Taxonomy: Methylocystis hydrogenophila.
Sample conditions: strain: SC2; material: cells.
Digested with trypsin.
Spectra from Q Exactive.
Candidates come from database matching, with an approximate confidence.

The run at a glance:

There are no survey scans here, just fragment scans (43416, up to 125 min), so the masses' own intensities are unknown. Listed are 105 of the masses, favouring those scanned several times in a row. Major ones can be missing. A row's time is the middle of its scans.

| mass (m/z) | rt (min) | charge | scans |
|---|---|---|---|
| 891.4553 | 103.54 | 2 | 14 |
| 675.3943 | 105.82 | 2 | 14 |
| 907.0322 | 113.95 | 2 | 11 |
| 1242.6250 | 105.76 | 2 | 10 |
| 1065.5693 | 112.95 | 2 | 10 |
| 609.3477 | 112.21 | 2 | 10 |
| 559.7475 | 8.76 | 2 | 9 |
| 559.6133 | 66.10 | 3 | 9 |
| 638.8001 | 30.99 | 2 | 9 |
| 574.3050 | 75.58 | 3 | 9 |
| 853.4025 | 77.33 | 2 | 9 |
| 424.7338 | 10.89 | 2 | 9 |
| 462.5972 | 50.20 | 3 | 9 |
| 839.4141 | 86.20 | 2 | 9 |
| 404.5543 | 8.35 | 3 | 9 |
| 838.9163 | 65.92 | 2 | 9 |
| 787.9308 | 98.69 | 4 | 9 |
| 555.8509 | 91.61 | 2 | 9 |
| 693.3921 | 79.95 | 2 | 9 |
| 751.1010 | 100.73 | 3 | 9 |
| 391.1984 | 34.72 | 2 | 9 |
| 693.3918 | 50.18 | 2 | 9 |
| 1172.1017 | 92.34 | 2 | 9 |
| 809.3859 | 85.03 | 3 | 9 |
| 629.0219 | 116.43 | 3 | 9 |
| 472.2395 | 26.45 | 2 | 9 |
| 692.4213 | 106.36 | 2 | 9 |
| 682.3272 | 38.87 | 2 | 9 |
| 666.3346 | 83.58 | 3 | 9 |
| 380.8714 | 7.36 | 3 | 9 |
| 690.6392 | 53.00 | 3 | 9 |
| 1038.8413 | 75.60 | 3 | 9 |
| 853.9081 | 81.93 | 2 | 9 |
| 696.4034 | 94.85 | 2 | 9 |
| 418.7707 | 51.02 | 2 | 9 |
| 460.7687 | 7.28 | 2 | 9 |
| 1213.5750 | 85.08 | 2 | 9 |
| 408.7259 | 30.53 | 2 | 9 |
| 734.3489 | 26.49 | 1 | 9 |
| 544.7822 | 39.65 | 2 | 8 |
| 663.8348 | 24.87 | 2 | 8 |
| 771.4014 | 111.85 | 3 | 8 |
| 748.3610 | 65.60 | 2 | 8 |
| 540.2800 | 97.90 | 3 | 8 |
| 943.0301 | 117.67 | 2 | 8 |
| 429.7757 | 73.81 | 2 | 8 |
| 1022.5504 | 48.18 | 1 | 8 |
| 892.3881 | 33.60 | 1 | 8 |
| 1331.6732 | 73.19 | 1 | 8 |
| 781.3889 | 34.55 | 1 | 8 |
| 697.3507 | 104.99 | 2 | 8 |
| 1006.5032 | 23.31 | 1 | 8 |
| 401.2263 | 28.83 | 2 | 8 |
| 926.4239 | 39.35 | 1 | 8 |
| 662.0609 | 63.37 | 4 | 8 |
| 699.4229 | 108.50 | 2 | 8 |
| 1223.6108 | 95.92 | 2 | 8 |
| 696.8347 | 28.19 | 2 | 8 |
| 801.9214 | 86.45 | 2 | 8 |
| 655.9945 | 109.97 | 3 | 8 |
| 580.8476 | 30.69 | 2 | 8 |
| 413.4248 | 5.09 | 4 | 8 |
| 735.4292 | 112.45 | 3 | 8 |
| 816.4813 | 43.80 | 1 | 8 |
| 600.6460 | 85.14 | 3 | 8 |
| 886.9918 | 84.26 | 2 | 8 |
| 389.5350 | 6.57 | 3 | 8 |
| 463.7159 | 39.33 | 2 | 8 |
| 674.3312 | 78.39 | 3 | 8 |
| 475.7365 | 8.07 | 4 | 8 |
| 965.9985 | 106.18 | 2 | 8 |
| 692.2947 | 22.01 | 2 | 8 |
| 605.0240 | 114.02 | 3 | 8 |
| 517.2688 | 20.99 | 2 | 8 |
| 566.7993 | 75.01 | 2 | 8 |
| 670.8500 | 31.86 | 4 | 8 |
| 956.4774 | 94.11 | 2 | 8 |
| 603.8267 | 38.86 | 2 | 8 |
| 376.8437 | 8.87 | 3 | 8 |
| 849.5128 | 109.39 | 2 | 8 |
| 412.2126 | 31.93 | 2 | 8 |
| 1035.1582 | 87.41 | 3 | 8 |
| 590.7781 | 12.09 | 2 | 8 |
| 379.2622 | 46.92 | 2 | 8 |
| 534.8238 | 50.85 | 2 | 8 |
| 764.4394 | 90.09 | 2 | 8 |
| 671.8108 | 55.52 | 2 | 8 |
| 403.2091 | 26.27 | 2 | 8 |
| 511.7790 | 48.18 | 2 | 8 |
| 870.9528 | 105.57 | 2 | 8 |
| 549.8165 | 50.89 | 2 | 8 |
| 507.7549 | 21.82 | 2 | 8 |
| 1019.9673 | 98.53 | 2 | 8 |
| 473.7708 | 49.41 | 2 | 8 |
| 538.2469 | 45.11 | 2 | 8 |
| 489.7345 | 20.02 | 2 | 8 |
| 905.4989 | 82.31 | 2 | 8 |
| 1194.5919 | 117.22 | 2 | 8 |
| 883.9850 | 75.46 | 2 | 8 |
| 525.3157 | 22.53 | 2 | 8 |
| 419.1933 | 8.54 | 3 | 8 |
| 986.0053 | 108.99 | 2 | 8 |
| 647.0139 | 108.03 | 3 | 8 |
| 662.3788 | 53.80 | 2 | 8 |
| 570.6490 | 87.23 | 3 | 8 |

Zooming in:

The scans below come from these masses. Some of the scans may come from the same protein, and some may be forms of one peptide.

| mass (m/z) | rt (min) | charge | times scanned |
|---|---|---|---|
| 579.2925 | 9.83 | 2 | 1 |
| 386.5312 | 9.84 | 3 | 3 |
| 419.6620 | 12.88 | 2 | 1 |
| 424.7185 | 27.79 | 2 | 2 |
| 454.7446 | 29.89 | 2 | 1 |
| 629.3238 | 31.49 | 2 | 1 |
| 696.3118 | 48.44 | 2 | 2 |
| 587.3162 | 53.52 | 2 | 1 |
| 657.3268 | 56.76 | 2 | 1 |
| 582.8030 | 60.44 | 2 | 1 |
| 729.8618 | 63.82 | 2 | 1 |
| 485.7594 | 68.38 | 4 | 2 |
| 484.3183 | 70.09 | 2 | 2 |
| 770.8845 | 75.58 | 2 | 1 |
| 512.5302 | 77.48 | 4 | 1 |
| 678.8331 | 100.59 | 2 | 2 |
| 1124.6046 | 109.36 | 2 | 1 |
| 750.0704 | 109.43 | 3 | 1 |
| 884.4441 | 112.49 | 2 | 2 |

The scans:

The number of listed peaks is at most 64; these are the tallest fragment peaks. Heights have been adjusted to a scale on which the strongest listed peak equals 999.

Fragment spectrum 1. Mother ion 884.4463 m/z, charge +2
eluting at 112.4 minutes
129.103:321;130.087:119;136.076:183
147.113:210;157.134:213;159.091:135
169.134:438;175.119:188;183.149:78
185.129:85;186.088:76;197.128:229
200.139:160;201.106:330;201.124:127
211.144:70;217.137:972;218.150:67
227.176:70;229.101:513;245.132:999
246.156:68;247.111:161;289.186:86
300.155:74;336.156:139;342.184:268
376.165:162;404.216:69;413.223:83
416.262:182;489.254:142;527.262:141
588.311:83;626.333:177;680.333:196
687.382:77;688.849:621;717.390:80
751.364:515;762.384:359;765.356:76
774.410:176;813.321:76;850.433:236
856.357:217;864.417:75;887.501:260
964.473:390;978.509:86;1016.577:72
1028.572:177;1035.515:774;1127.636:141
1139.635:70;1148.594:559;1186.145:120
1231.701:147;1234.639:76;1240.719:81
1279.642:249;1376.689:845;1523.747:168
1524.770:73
Matched peaks:
147.113,y1
218.150,y2
289.186,y3
404.216,y4
680.333,y6
751.364,y7
850.433,y8
964.473,y9
1035.515,y10
1148.594,y11
1279.642,y12
1376.689,y13
688.849,y13++
1523.747,y14
762.384,y14++
245.132,b2
489.254,b4
129.103,y1-H2O
130.087,y1-NH3
200.139,y2-H2O
201.124,y2-NH3
217.137,a2
157.134,int IA-CO
185.129,int IA
186.088,int AN
201.106,int PM-CO
229.101,int PM
300.155,int VAE
342.184,int PMI
413.223,int PMIA
527.262,int PMIAN
626.333,int PMIANV
ID: IMFPMIANVAEFDAAK, 99%
Protein: phosphoenolpyruvate--protein phosphotransferase (ptsP, A0A3G8M6V6, Methylocystis rosea)

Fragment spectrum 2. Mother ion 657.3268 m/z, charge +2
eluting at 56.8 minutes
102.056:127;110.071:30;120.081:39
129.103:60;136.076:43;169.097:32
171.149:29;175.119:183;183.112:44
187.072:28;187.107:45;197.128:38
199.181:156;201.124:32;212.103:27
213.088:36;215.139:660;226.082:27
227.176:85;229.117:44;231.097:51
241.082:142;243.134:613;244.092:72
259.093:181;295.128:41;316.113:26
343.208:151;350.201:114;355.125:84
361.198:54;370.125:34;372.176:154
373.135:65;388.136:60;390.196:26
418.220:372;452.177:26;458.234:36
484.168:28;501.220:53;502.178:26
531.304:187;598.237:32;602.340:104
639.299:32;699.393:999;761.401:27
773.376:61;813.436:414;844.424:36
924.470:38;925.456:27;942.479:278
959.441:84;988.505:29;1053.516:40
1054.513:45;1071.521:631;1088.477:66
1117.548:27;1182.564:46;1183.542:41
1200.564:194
Matched peaks:
175.119,y1
361.198,y2
418.220,y3
531.304,y4
602.340,y5
699.393,y6
350.201,y6++
813.436,y7
942.479,y8
1071.521,y9
1200.564,y10
243.134,b2
372.176,b3
501.220,b4
924.470,y8-H2O
925.456,y8-NH3
1053.516,y9-H2O
1182.564,y10-H2O
1183.542,y10-NH3
598.237,b5-NH3
215.139,a2
169.097,int PA
212.103,int NP
226.082,int EN-H2O
231.097,int EE-CO
241.082,int EE-H2O
244.092,int EN
259.093,int EE
355.125,int EEN-H2O
370.125,int EEE-H2O
373.135,int EEN
388.136,int EEE
502.178,int EEEN
102.056,imm. E
1054.513,y9-H2O isotope
ID: IEEENPALGWR, 99%
Protein: phosphoenolpyruvate--protein phosphotransferase (ptsP, A0A3G8M6V6, Methylocystis rosea)

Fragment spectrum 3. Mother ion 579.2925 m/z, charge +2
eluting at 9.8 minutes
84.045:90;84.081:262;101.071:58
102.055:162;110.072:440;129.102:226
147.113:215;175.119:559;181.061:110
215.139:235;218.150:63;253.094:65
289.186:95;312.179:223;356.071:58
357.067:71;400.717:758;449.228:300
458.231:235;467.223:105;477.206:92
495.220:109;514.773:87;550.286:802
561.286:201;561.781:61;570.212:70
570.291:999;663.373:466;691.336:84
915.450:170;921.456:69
Matched peaks:
175.119,y1
312.179,y2
550.286,y4
663.373,y5
400.717,y6++
915.450,y7
458.231,y7++
514.773,y8++
495.220,b4
449.228,y7-H2O++
477.206,b4-H2O
691.336,b6-H2O
102.055,a1
215.139,a2
467.223,a4
570.291,precursor-H2O++
253.094,int DH
84.045,imm. E-H2O
110.072,imm. H
ID: ELDHITHHR, 99%
Protein: phosphoenolpyruvate--protein phosphotransferase (ptsP, A0A3G8M6V6, Methylocystis rosea)

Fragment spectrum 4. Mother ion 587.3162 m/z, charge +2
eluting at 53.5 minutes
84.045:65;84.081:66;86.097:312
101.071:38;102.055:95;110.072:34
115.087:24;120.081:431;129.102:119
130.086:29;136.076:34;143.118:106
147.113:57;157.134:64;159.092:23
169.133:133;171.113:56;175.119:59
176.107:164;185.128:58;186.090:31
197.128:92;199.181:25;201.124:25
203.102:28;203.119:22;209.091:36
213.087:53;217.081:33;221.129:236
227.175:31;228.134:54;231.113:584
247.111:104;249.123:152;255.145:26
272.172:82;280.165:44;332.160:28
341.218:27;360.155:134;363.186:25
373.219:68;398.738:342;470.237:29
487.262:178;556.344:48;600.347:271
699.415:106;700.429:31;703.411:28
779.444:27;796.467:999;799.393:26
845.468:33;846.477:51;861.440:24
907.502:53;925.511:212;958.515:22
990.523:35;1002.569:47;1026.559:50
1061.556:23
Matched peaks:
175.119,y1
272.172,y2
373.219,y3
487.262,y4
600.347,y5
699.415,y6
796.467,y7
398.738,y7++
925.511,y8
1026.559,y9
249.123,b2
255.145,y2-NH3
470.237,y4-NH3
779.444,y7-NH3
907.502,y8-H2O
231.113,b2-H2O
360.155,b3-H2O
221.129,a2
169.133,int PV-CO
197.128,int PV
228.134,int LN
84.045,imm. E-H2O
86.097,imm. L/I
102.055,imm. E
120.081,imm. F
ID: FTEPVLNTPR, 99%
Protein: TonB-dependent receptor plug domain-containing protein (F7D13_08010, A0ABX6ELA2, Methylocystis rosea)

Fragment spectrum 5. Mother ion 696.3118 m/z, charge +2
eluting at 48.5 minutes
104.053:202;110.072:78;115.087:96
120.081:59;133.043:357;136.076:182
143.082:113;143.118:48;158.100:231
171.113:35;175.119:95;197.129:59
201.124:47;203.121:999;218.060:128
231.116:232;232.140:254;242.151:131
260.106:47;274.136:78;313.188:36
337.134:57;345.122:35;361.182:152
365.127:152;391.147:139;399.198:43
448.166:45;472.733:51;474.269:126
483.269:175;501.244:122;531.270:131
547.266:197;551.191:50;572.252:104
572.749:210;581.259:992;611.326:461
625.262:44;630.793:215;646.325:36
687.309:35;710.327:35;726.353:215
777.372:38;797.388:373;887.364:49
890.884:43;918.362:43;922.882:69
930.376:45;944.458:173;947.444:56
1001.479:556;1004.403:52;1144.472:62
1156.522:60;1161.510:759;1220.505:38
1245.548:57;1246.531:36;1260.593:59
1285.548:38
Matched peaks: no ion series assigned
ID: unknown

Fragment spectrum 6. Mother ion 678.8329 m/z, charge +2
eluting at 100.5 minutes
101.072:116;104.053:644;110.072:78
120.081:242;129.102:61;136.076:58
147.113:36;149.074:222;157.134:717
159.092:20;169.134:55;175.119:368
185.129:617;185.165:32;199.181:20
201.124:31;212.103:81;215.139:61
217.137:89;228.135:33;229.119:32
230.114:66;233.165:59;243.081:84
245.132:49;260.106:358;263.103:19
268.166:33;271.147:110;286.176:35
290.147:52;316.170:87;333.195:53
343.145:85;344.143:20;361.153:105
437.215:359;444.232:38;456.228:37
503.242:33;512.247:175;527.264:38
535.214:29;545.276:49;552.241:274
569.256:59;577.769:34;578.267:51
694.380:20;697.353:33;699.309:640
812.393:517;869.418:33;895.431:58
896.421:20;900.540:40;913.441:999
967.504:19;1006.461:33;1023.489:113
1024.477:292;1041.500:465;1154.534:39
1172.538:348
Matched peaks:
175.119,y1
290.147,y2
437.215,y3
552.241,y4
699.309,y5
812.393,y6
913.441,y7
1041.500,y8
1172.538,y9
185.129,b2
316.170,b3
444.232,b4
545.276,b5
535.214,y4-NH3
895.431,y7-H2O
896.421,y7-NH3
1023.489,y8-H2O
1024.477,y8-NH3
512.247,y8-H2O++
1154.534,y9-H2O
577.769,y9-H2O++
578.267,y9-NH3++
527.264,b5-H2O
157.134,a2
212.103,int QT-H2O
215.139,int TL
217.137,int LM-CO
230.114,int QT
245.132,int LM
260.106,int MQ
263.103,int FD
343.145,int MQT-H2O
361.153,int MQT
101.072,imm. Q
104.053,imm. M
120.081,imm. F
ID: ALMQTLFDFDR, 99%
Protein: phosphoglucomutase (alpha-D-glucose-1,6-bisphosphate-dependent) (F7D13_04495, A0ABX6EEY3, Methylocystis rosea)

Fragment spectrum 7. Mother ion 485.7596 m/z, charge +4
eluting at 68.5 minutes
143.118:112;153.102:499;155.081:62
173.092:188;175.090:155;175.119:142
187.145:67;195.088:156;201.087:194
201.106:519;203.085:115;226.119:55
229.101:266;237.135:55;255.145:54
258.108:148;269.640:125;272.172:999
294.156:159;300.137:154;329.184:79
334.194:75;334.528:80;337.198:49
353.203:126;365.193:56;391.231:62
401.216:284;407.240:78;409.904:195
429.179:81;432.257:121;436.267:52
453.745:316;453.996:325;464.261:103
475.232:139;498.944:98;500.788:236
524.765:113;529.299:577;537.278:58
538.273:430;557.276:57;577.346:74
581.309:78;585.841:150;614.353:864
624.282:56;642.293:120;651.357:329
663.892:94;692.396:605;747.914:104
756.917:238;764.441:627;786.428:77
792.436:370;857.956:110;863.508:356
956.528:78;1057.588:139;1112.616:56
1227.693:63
Matched peaks:
175.119,y1
272.172,y2
401.216,y3
538.273,y4
269.640,y4++
651.357,y5
764.441,y6
863.508,y7
432.257,y7++
500.788,y8++
334.194,y8+++
1057.588,y9
529.299,y9++
353.203,y9+++
585.841,y10++
1227.693,y11
614.353,y11++
409.904,y11+++
663.892,y12++
692.396,y13++
756.917,y14++
792.436,y15++
857.956,y16++
453.745,y17++++
226.119,b3
255.145,y2-NH3
747.914,y14-H2O++
173.092,int AE-CO
175.090,int MA-CO
195.088,int GH
201.087,int AE
201.106,int PM-CO
203.085,int MA
229.101,int PM
237.135,int HV
258.108,int AEG
294.156,int GHV
300.137,int APM
365.193,int GLGH
407.240,int LGHV
429.179,int PMAE
334.528,y8+++ isotope
453.996,y17++++ isotope
ID: GAPMAEGVGLGHVLLHEPR, 99%
Protein: phosphoenolpyruvate--protein phosphotransferase (ptsP, A0A3G8M6V6, Methylocystis rosea)

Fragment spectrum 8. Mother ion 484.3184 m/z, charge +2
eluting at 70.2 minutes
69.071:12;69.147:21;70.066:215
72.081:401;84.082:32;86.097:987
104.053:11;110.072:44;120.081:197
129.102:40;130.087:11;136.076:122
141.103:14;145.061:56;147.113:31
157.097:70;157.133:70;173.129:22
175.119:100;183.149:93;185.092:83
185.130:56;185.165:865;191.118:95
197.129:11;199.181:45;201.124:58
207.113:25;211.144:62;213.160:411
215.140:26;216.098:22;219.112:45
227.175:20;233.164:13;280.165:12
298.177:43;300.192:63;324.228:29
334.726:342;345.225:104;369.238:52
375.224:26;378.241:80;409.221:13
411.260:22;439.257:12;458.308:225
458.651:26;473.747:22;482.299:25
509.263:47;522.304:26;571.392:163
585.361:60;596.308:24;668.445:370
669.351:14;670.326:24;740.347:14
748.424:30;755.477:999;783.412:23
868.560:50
Matched peaks:
175.119,y1
345.225,y3
458.308,y4
571.392,y5
668.445,y6
334.726,y6++
755.477,y7
378.241,y7++
868.560,y8
213.160,b2
300.192,b3
369.238,y7-H2O++
185.165,a2
157.097,int SP-CO
157.133,int LA-CO
173.129,int IS-CO
183.149,int PI-CO
185.092,int SP
185.130,int LA
199.181,int IL-CO
201.124,int IS
211.144,int PI
227.175,int IL
280.165,int ISP-H2O
298.177,int ISP
324.228,int PIL
411.260,int ISPI
70.066,imm. P
72.081,imm. V
86.097,imm. L/I
ID: VISPILAVR, 99%
Protein: TonB-dependent receptor plug domain-containing protein (F7D13_08010, A0ABX6ELA2, Methylocystis rosea)

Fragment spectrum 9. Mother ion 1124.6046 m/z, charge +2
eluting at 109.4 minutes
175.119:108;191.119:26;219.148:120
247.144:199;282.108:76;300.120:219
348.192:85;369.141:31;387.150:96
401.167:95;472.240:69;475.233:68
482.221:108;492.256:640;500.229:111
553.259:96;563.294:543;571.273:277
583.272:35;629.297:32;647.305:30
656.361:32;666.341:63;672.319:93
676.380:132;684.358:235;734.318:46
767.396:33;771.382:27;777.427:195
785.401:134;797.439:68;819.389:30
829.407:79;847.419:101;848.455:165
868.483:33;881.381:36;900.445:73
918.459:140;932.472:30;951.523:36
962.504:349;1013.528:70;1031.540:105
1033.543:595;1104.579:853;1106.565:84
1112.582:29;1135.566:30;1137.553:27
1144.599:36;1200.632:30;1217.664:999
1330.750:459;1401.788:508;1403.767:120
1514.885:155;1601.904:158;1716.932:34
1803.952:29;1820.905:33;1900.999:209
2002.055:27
Matched peaks:
175.119,y1
492.256,y4
563.294,y5
676.380,y6
777.427,y7
848.455,y8
962.504,y9
1033.543,y10
1104.579,y11
1217.664,y12
1330.750,y13
1401.788,y14
1601.904,y16
1716.932,y17
1803.952,y18
1900.999,y19
2002.055,y20
247.144,b2
348.192,b3
647.305,b6
847.419,b8
918.459,b9
1031.540,b10
475.233,y4-NH3
1200.632,y12-NH3
629.297,b6-H2O
829.407,b8-H2O
900.445,b9-H2O
1013.528,b10-H2O
219.148,a2
282.108,int PSD-H2O
300.120,int PSD
387.150,int PSDS
401.167,int TPSD
571.273,int PSDSLA
ID: FVTPSDSLAILAANATIAPGYR, 99%
Protein: phosphoglucomutase (alpha-D-glucose-1,6-bisphosphate-dependent) (F7D13_04495, A0ABX6EEY3, Methylocystis rosea)

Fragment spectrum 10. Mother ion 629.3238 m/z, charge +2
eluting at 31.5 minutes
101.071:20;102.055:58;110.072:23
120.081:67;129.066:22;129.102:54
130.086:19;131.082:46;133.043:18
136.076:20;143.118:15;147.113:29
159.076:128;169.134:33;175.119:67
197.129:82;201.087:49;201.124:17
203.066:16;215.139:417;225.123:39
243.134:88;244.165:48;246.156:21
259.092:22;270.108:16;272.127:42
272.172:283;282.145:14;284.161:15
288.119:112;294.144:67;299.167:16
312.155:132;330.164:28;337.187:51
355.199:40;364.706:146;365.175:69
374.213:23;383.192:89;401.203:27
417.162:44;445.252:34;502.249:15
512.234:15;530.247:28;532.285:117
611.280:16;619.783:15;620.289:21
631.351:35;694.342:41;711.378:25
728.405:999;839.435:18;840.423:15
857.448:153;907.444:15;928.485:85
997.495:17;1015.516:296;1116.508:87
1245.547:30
Matched peaks:
175.119,y1
246.156,y2
374.213,y3
445.252,y4
532.285,y5
631.351,y6
728.405,y7
364.706,y7++
857.448,y8
928.485,y9
1015.516,y10
243.134,b2
330.164,b3
401.203,b4
530.247,b5
711.378,y7-NH3
839.435,y8-H2O
840.423,y8-NH3
225.123,b2-H2O
312.155,b3-H2O
383.192,b4-H2O
512.234,b5-H2O
102.055,a1
215.139,a2
502.249,a5
131.082,int SA-CO
159.076,int SA
169.134,int PV-CO
197.129,int PV
201.087,int AE
201.124,int IS
270.108,int SAE-H2O
284.161,int PVS
288.119,int SAE
355.199,int PVSA
101.071,imm. Q
ID: EISAEPVSAQAR, 99%
Protein: phosphoenolpyruvate--protein phosphotransferase (ptsP, A0A3G8M6V6, Methylocystis rosea)

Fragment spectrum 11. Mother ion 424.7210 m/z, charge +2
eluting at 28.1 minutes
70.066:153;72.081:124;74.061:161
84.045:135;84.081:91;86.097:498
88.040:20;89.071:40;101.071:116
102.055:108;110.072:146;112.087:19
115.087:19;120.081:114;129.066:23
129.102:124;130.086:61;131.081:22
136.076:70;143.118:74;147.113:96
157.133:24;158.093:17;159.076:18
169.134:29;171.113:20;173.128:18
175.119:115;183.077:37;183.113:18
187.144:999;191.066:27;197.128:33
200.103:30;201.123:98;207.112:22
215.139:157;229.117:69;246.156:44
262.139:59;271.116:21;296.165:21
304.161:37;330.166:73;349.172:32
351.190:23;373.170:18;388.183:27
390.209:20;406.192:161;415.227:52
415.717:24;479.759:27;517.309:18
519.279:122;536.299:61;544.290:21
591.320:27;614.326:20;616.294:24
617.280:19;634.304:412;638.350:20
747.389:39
Matched peaks:
147.113,y1
262.139,y2
349.172,y3
406.192,y4
519.279,y5
634.304,y6
747.389,y7
215.139,b2
330.166,b3
129.102,y1-H2O
130.086,y1-NH3
388.183,y4-H2O
616.294,y6-H2O
617.280,y6-NH3
197.128,b2-H2O
74.061,a1
187.144,a2
415.717,precursor-H2O++
143.118,int IG-CO
171.113,int IG
201.123,int LD-CO
229.117,int LD
373.170,int DIGS
84.081,imm. K-NH3
86.097,imm. L/I
88.040,imm. D
ID: TLDIGSDK, 99%
Protein: phosphoenolpyruvate--protein phosphotransferase (ptsP, A0A3G8M6V6, Methylocystis rosea)

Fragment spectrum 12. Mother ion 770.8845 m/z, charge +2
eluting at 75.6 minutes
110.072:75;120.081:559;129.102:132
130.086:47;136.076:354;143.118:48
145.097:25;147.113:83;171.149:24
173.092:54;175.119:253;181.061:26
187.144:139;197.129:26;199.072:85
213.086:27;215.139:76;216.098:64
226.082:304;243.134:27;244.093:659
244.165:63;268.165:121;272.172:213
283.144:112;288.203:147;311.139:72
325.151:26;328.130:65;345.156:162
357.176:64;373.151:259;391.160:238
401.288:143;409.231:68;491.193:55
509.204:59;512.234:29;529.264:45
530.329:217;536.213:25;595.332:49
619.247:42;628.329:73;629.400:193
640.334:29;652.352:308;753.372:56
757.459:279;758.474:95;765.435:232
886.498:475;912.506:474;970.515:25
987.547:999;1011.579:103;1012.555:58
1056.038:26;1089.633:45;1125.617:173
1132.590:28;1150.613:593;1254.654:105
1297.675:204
Matched peaks:
175.119,y1
288.203,y2
401.288,y3
530.329,y4
629.400,y5
757.459,y6
886.498,y7
987.547,y8
1150.613,y9
1297.675,y10
244.093,b2
391.160,b3
970.515,y8-NH3
1132.590,y9-H2O
640.334,y10-H2O++
226.082,b2-H2O
373.151,b3-H2O
536.213,b4-H2O
216.098,a2
215.139,int EI-CO
243.134,int EI
283.144,int FY-CO
311.139,int FY
357.176,int EQV
120.081,imm. F
136.076,imm. Y
ID: ENFYTEQVEILR, 99%
Protein: TonB-dependent receptor plug domain-containing protein (F7D13_08010, A0ABX6ELA2, Methylocystis rosea)

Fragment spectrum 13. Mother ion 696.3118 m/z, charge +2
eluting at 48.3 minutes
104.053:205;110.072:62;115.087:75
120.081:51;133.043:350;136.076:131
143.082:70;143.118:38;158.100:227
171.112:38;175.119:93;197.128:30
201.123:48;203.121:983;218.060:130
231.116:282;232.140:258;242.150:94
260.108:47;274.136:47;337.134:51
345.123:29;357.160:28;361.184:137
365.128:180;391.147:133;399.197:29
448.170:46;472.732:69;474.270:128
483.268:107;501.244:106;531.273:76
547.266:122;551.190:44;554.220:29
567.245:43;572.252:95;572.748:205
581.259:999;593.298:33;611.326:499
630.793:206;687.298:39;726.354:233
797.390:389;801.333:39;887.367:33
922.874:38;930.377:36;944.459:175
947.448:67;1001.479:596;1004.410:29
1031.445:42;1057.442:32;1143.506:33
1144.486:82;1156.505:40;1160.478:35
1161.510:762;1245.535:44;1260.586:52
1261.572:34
Matched peaks: no ion series assigned
ID: no reliable match

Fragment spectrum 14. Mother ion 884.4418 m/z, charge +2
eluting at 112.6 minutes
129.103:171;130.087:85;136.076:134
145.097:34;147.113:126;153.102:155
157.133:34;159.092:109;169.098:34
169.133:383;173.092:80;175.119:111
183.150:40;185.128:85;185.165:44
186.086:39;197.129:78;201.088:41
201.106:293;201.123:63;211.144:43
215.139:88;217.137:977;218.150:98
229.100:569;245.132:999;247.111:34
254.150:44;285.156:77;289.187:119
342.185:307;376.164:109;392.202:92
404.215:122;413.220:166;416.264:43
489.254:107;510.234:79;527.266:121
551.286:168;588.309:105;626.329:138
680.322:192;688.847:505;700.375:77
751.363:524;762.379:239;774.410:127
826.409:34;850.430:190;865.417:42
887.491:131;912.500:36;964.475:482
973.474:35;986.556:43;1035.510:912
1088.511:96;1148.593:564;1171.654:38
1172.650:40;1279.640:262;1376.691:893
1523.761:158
The same precursor as scan 1 and at about the same time. Shared peaks include scan 1's y9, y10, y11, y12, y13, y13++, y14 and y14++.
Matched peaks:
147.113,y1
218.150,y2
289.187,y3
404.215,y4
551.286,y5
680.322,y6
751.363,y7
850.430,y8
964.475,y9
1035.510,y10
1148.593,y11
1279.640,y12
1376.691,y13
688.847,y13++
1523.761,y14
762.379,y14++
245.132,b2
392.202,b3
489.254,b4
129.103,y1-H2O
130.087,y1-NH3
201.123,y2-NH3
217.137,a2
157.133,int IA-CO
173.092,int AE-CO
185.128,int IA
186.086,int AN
201.088,int AE
201.106,int PM-CO
229.100,int PM
285.156,int ANV
342.185,int PMI
413.220,int PMIA
527.266,int PMIAN
626.329,int PMIANV
ID: IMFPMIANVAEFDAAK, 99%
Protein: phosphoenolpyruvate--protein phosphotransferase (ptsP, A0A3G8M6V6, Methylocystis rosea)

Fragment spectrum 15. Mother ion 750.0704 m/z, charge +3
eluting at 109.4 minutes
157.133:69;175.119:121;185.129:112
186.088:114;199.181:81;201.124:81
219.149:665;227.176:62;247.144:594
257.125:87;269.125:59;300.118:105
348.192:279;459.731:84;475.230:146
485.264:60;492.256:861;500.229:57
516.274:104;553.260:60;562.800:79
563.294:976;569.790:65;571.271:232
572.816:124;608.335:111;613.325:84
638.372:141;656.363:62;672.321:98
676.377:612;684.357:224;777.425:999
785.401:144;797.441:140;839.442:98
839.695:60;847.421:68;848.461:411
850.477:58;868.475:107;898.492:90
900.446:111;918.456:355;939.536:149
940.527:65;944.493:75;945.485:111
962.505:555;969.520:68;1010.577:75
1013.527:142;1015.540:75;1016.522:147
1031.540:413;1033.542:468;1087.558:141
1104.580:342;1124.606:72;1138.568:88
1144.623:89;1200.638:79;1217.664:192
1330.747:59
The same neutral mass as scan 9, at another charge and at about the same time. The peaks in common include that scan's y6, y7, y8, y9, y10, y11, y12 and y13.
Matched peaks:
175.119,y1
492.256,y4
563.294,y5
676.377,y6
777.425,y7
848.461,y8
962.505,y9
1033.542,y10
1104.580,y11
1217.664,y12
1330.747,y13
247.144,b2
348.192,b3
847.421,b8
918.456,b9
1031.540,b10
1144.623,b11
475.230,y4-NH3
944.493,y9-H2O
945.485,y9-NH3
1015.540,y10-H2O
1016.522,y10-NH3
1087.558,y11-NH3
1200.638,y12-NH3
900.446,b9-H2O
1013.527,b10-H2O
219.149,a2
1124.606,precursor++
157.133,int LA-CO
185.129,int LA
186.088,int AN
199.181,int IL-CO
201.124,int VT
227.176,int IL
257.125,int AAN
300.118,int PSD
571.271,int PSDSLA
ID: FVTPSDSLAILAANATIAPGYR, 99%
Protein: phosphoglucomutase (alpha-D-glucose-1,6-bisphosphate-dependent) (F7D13_04495, A0ABX6EEY3, Methylocystis rosea)
Further peaks fit a co-eluting peptide: FDAAHLLAPMAVASTLGLGHVR, 3+, precursor 749.74. Ions: y6 638.372, b8 839.442, y9 939.536, y10 1010.577, b11 1138.568

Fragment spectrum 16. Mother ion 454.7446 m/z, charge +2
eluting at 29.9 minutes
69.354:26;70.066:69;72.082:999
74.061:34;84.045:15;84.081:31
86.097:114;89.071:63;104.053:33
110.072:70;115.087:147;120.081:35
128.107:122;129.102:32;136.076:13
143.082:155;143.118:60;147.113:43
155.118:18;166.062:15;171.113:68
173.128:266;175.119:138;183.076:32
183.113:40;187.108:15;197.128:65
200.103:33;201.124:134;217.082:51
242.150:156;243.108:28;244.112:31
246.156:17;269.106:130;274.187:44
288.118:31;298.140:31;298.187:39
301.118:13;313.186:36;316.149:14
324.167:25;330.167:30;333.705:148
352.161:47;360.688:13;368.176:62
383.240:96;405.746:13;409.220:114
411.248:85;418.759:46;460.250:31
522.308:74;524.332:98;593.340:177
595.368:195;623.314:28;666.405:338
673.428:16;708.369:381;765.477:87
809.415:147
Matched peaks:
175.119,y1
246.156,y2
409.220,y3
522.308,y4
593.340,y5
708.369,y6
809.415,y7
201.124,b2
316.149,b3
183.113,b2-H2O
298.140,b3-H2O
173.128,a2
217.082,int TD
288.118,int TDA
72.082,imm. V
74.061,imm. T
86.097,imm. L/I
136.076,imm. Y
ID: VTDAIYAR, 99%
Protein: phosphoglucomutase (alpha-D-glucose-1,6-bisphosphate-dependent) (F7D13_04495, A0ABX6EEY3, Methylocystis rosea)

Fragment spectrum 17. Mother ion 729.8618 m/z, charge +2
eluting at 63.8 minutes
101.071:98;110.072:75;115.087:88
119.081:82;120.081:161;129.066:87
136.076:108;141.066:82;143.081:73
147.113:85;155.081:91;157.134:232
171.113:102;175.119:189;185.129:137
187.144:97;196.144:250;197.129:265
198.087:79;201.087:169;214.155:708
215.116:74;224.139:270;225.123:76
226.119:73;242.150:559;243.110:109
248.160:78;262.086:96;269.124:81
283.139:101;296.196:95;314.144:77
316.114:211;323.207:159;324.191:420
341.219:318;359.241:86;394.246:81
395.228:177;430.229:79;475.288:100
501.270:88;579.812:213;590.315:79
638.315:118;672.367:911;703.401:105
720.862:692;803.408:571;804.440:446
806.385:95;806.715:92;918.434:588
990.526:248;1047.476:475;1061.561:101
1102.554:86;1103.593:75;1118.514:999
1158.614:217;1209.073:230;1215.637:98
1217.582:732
Matched peaks:
175.119,y1
359.241,y3
672.367,y6
803.408,y7
918.434,y8
1047.476,y9
1118.514,y10
1217.582,y11
242.150,b2
341.219,b3
224.139,b2-H2O
225.123,b2-NH3
323.207,b3-H2O
324.191,b3-NH3
394.246,b4-H2O
395.228,b4-NH3
638.315,b6-H2O
101.071,a1
214.155,a2
720.862,precursor-H2O++
157.134,int LA-CO
171.113,int VA
185.129,int LA
201.087,int AE
316.114,int AED
ID: QLVAEDMPSELAR, 90%
Protein: phosphoenolpyruvate--protein phosphotransferase (ptsP, A0A3G8M6V6, Methylocystis rosea)

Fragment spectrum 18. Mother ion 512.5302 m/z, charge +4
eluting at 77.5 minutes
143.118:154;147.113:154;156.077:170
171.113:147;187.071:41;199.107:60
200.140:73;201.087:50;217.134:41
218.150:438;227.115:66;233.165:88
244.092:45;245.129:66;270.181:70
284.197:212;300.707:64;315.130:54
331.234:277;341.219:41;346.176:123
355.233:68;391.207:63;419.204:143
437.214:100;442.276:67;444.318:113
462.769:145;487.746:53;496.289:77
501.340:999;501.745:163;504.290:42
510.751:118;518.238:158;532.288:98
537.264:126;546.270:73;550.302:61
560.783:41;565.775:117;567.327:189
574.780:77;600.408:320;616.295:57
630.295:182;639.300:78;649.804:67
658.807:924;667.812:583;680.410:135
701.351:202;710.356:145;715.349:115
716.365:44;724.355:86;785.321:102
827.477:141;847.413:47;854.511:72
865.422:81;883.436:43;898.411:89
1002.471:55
Matched peaks:
147.113,y1
218.150,y2
331.234,y3
444.318,y4
501.340,y5
600.408,y6
300.707,y6++
201.087,b2
437.214,b4
550.302,b5
883.436,b8
510.751,b9++
546.270,b10++
574.780,b11++
639.300,b12++
667.812,b13++
724.355,b14++
200.140,y2-H2O
419.204,b4-H2O
532.288,b5-H2O
865.422,b8-H2O
501.745,b9-H2O++
537.264,b10-H2O++
565.775,b11-H2O++
630.295,b12-H2O++
658.807,b13-H2O++
715.349,b14-H2O++
143.118,int AV-CO
171.113,int AV
187.071,int GE
244.092,int GEG
270.181,int GLV
284.197,int GLI
315.130,int AGEG
355.233,int GLIA
ID: EAVHLTTMHAGEGLVGLIAK, 99%
Protein: phosphoenolpyruvate--protein phosphotransferase (ptsP, A0A3G8M6V6, Methylocystis rosea)

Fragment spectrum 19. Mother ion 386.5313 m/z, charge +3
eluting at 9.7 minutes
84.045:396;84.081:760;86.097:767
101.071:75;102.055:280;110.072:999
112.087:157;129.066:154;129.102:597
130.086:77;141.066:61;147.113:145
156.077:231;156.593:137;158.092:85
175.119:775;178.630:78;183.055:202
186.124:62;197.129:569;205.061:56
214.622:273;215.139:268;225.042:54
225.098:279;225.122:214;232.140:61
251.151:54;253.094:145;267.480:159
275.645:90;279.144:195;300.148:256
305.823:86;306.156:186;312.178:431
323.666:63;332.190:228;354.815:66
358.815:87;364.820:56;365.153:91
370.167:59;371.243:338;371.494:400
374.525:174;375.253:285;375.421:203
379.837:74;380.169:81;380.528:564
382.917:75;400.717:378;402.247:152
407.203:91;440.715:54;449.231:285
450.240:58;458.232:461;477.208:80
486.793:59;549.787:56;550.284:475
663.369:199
The same neutral mass as scan 3, at another charge and at about the same time. Shared peaks include that scan's y1, y2, y4, y5, y6++ and y7++.
Matched peaks:
175.119,y1
312.178,y2
156.593,y2++
225.122,y3++
550.284,y4
275.645,y4++
663.369,y5
332.190,y5++
400.717,y6++
267.480,y6+++
458.232,y7++
305.823,y7+++
158.092,y1-NH3
477.208,b4-H2O
102.055,a1
215.139,a2
380.528,precursor-H2O+++
225.098,int DH-CO
251.151,int HI
253.094,int DH
84.045,imm. E-H2O
86.097,imm. L/I
110.072,imm. H
112.087,imm. R-NH3
ID: ELDHITHHR, 99%
Protein: phosphoenolpyruvate--protein phosphotransferase (ptsP, A0A3G8M6V6, Methylocystis rosea)

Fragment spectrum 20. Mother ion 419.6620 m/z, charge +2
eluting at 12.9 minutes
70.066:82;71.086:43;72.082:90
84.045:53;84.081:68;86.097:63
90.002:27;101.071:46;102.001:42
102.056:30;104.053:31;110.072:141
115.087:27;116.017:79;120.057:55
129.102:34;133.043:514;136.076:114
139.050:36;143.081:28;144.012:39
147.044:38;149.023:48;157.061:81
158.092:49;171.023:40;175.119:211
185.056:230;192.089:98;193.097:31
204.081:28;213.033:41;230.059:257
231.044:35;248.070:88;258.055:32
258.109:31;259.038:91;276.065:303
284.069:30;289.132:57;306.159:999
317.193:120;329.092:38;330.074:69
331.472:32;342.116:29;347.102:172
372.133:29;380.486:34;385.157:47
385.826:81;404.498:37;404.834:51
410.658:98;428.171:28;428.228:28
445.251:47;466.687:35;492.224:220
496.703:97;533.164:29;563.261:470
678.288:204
Matched peaks:
175.119,y1
306.159,y2
492.224,y4
563.261,y5
678.288,y6
276.065,b2
347.102,b3
533.164,b5
158.092,y1-NH3
289.132,y2-NH3
258.055,b2-H2O
329.092,b3-H2O
133.043,a1
248.070,a2
410.658,precursor-H2O++
115.087,int AA-CO
143.081,int AA
258.109,int DAA
104.053,imm. M
ID: C[+57.0215]DAADMR, 99%
Protein: Spy/CpxP family protein refolding chaperone (EHO51_10670, A0A3G8M7T1, Methylocystis rosea)

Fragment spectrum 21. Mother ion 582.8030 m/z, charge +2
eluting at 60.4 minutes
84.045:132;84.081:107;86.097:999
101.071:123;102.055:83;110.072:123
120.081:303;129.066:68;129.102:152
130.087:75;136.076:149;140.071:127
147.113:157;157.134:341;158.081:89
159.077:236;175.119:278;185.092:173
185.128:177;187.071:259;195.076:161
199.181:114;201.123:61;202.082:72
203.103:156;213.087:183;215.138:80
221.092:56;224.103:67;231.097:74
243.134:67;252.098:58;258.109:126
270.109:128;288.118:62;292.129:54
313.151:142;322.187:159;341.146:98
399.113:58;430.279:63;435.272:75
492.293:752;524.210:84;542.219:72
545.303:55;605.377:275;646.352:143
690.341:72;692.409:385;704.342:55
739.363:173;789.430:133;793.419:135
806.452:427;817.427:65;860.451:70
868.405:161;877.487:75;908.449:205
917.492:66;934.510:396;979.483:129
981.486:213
Matched peaks:
175.119,y1
322.187,y2
435.272,y3
492.293,y4
605.377,y5
692.409,y6
806.452,y7
877.487,y8
934.510,y9
231.097,b2
288.118,b3
789.430,y7-NH3
917.492,y9-NH3
213.087,b2-H2O
270.109,b3-H2O
341.146,b4-H2O
542.219,b6-H2O
102.055,a1
203.103,a2
101.071,int GA-CO
129.066,int GA
159.077,int TG
201.123,int SI
202.082,int NS
84.045,imm. E-H2O
86.097,imm. L/I
120.081,imm. F
ID: ETGANSIGLFR, 99%
Protein: phosphoenolpyruvate--protein phosphotransferase (ptsP, A0A3G8M6V6, Methylocystis rosea)

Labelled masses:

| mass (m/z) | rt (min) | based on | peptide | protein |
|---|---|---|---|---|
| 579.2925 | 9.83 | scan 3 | ELDHITHHR | ptsP |
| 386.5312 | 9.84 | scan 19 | ELDHITHHR | ptsP |
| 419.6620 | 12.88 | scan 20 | C[+57.0215]DAADMR | Spy/CpxP family protein refolding chaperone (A0A3G8M7T1) |
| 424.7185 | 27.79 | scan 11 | TLDIGSDK | ptsP |
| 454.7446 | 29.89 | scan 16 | VTDAIYAR | phosphoglucomutase (alpha-D-glucose-1,6-bisphosphate-dependent) (A0ABX6EEY3) |
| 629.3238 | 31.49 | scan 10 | EISAEPVSAQAR | ptsP |
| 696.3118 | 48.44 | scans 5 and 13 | not assigned | - |
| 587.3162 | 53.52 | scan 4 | FTEPVLNTPR | TonB-dependent receptor plug domain-containing protein (A0ABX6ELA2) |
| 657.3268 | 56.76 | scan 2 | IEEENPALGWR | ptsP |
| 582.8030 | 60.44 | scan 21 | ETGANSIGLFR | ptsP |
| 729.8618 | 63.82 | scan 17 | QLVAEDMPSELAR | ptsP |
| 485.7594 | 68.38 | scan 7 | GAPMAEGVGLGHVLLHEPR | ptsP |
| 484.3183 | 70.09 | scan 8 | VISPILAVR | TonB-dependent receptor plug domain-containing protein (A0ABX6ELA2) |
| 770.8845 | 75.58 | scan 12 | ENFYTEQVEILR | TonB-dependent receptor plug domain-containing protein (A0ABX6ELA2) |
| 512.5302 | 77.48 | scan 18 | EAVHLTTMHAGEGLVGLIAK | ptsP |
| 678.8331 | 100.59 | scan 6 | ALMQTLFDFDR | phosphoglucomutase (alpha-D-glucose-1,6-bisphosphate-dependent) (A0ABX6EEY3) |
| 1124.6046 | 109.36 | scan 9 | FVTPSDSLAILAANATIAPGYR | phosphoglucomutase (alpha-D-glucose-1,6-bisphosphate-dependent) (A0ABX6EEY3) |
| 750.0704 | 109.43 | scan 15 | FVTPSDSLAILAANATIAPGYR | phosphoglucomutase (alpha-D-glucose-1,6-bisphosphate-dependent) (A0ABX6EEY3) |
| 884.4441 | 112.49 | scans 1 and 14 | IMFPMIANVAEFDAAK | ptsP |

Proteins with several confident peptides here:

- Scans 1, 2, 3, 7, 10, 11, 14, 17, 18, 19 and 21: 9 peptides of phosphoenolpyruvate--protein phosphotransferase (ptsP, A0A3G8M6V6, Methylocystis rosea). These scans cover residues 17-28, 67-86, 184-202, 207-219, 463-473, 510-517, 525-535, 565-580 and 586-594 of its 754 residues.
- Scans 4, 8 and 12: 3 peptides of TonB-dependent receptor plug domain-containing protein (F7D13_08010, A0ABX6ELA2, Methylocystis rosea). These scans cover residues 134-143, 211-222 and 273-281 of its 827 residues.
- Scans 6, 9, 15 and 16: 3 peptides of phosphoglucomutase (alpha-D-glucose-1,6-bisphosphate-dependent) (F7D13_04495, A0ABX6EEY3, Methylocystis rosea). These scans cover residues 142-149, 190-200 and 294-315 of its 546 residues.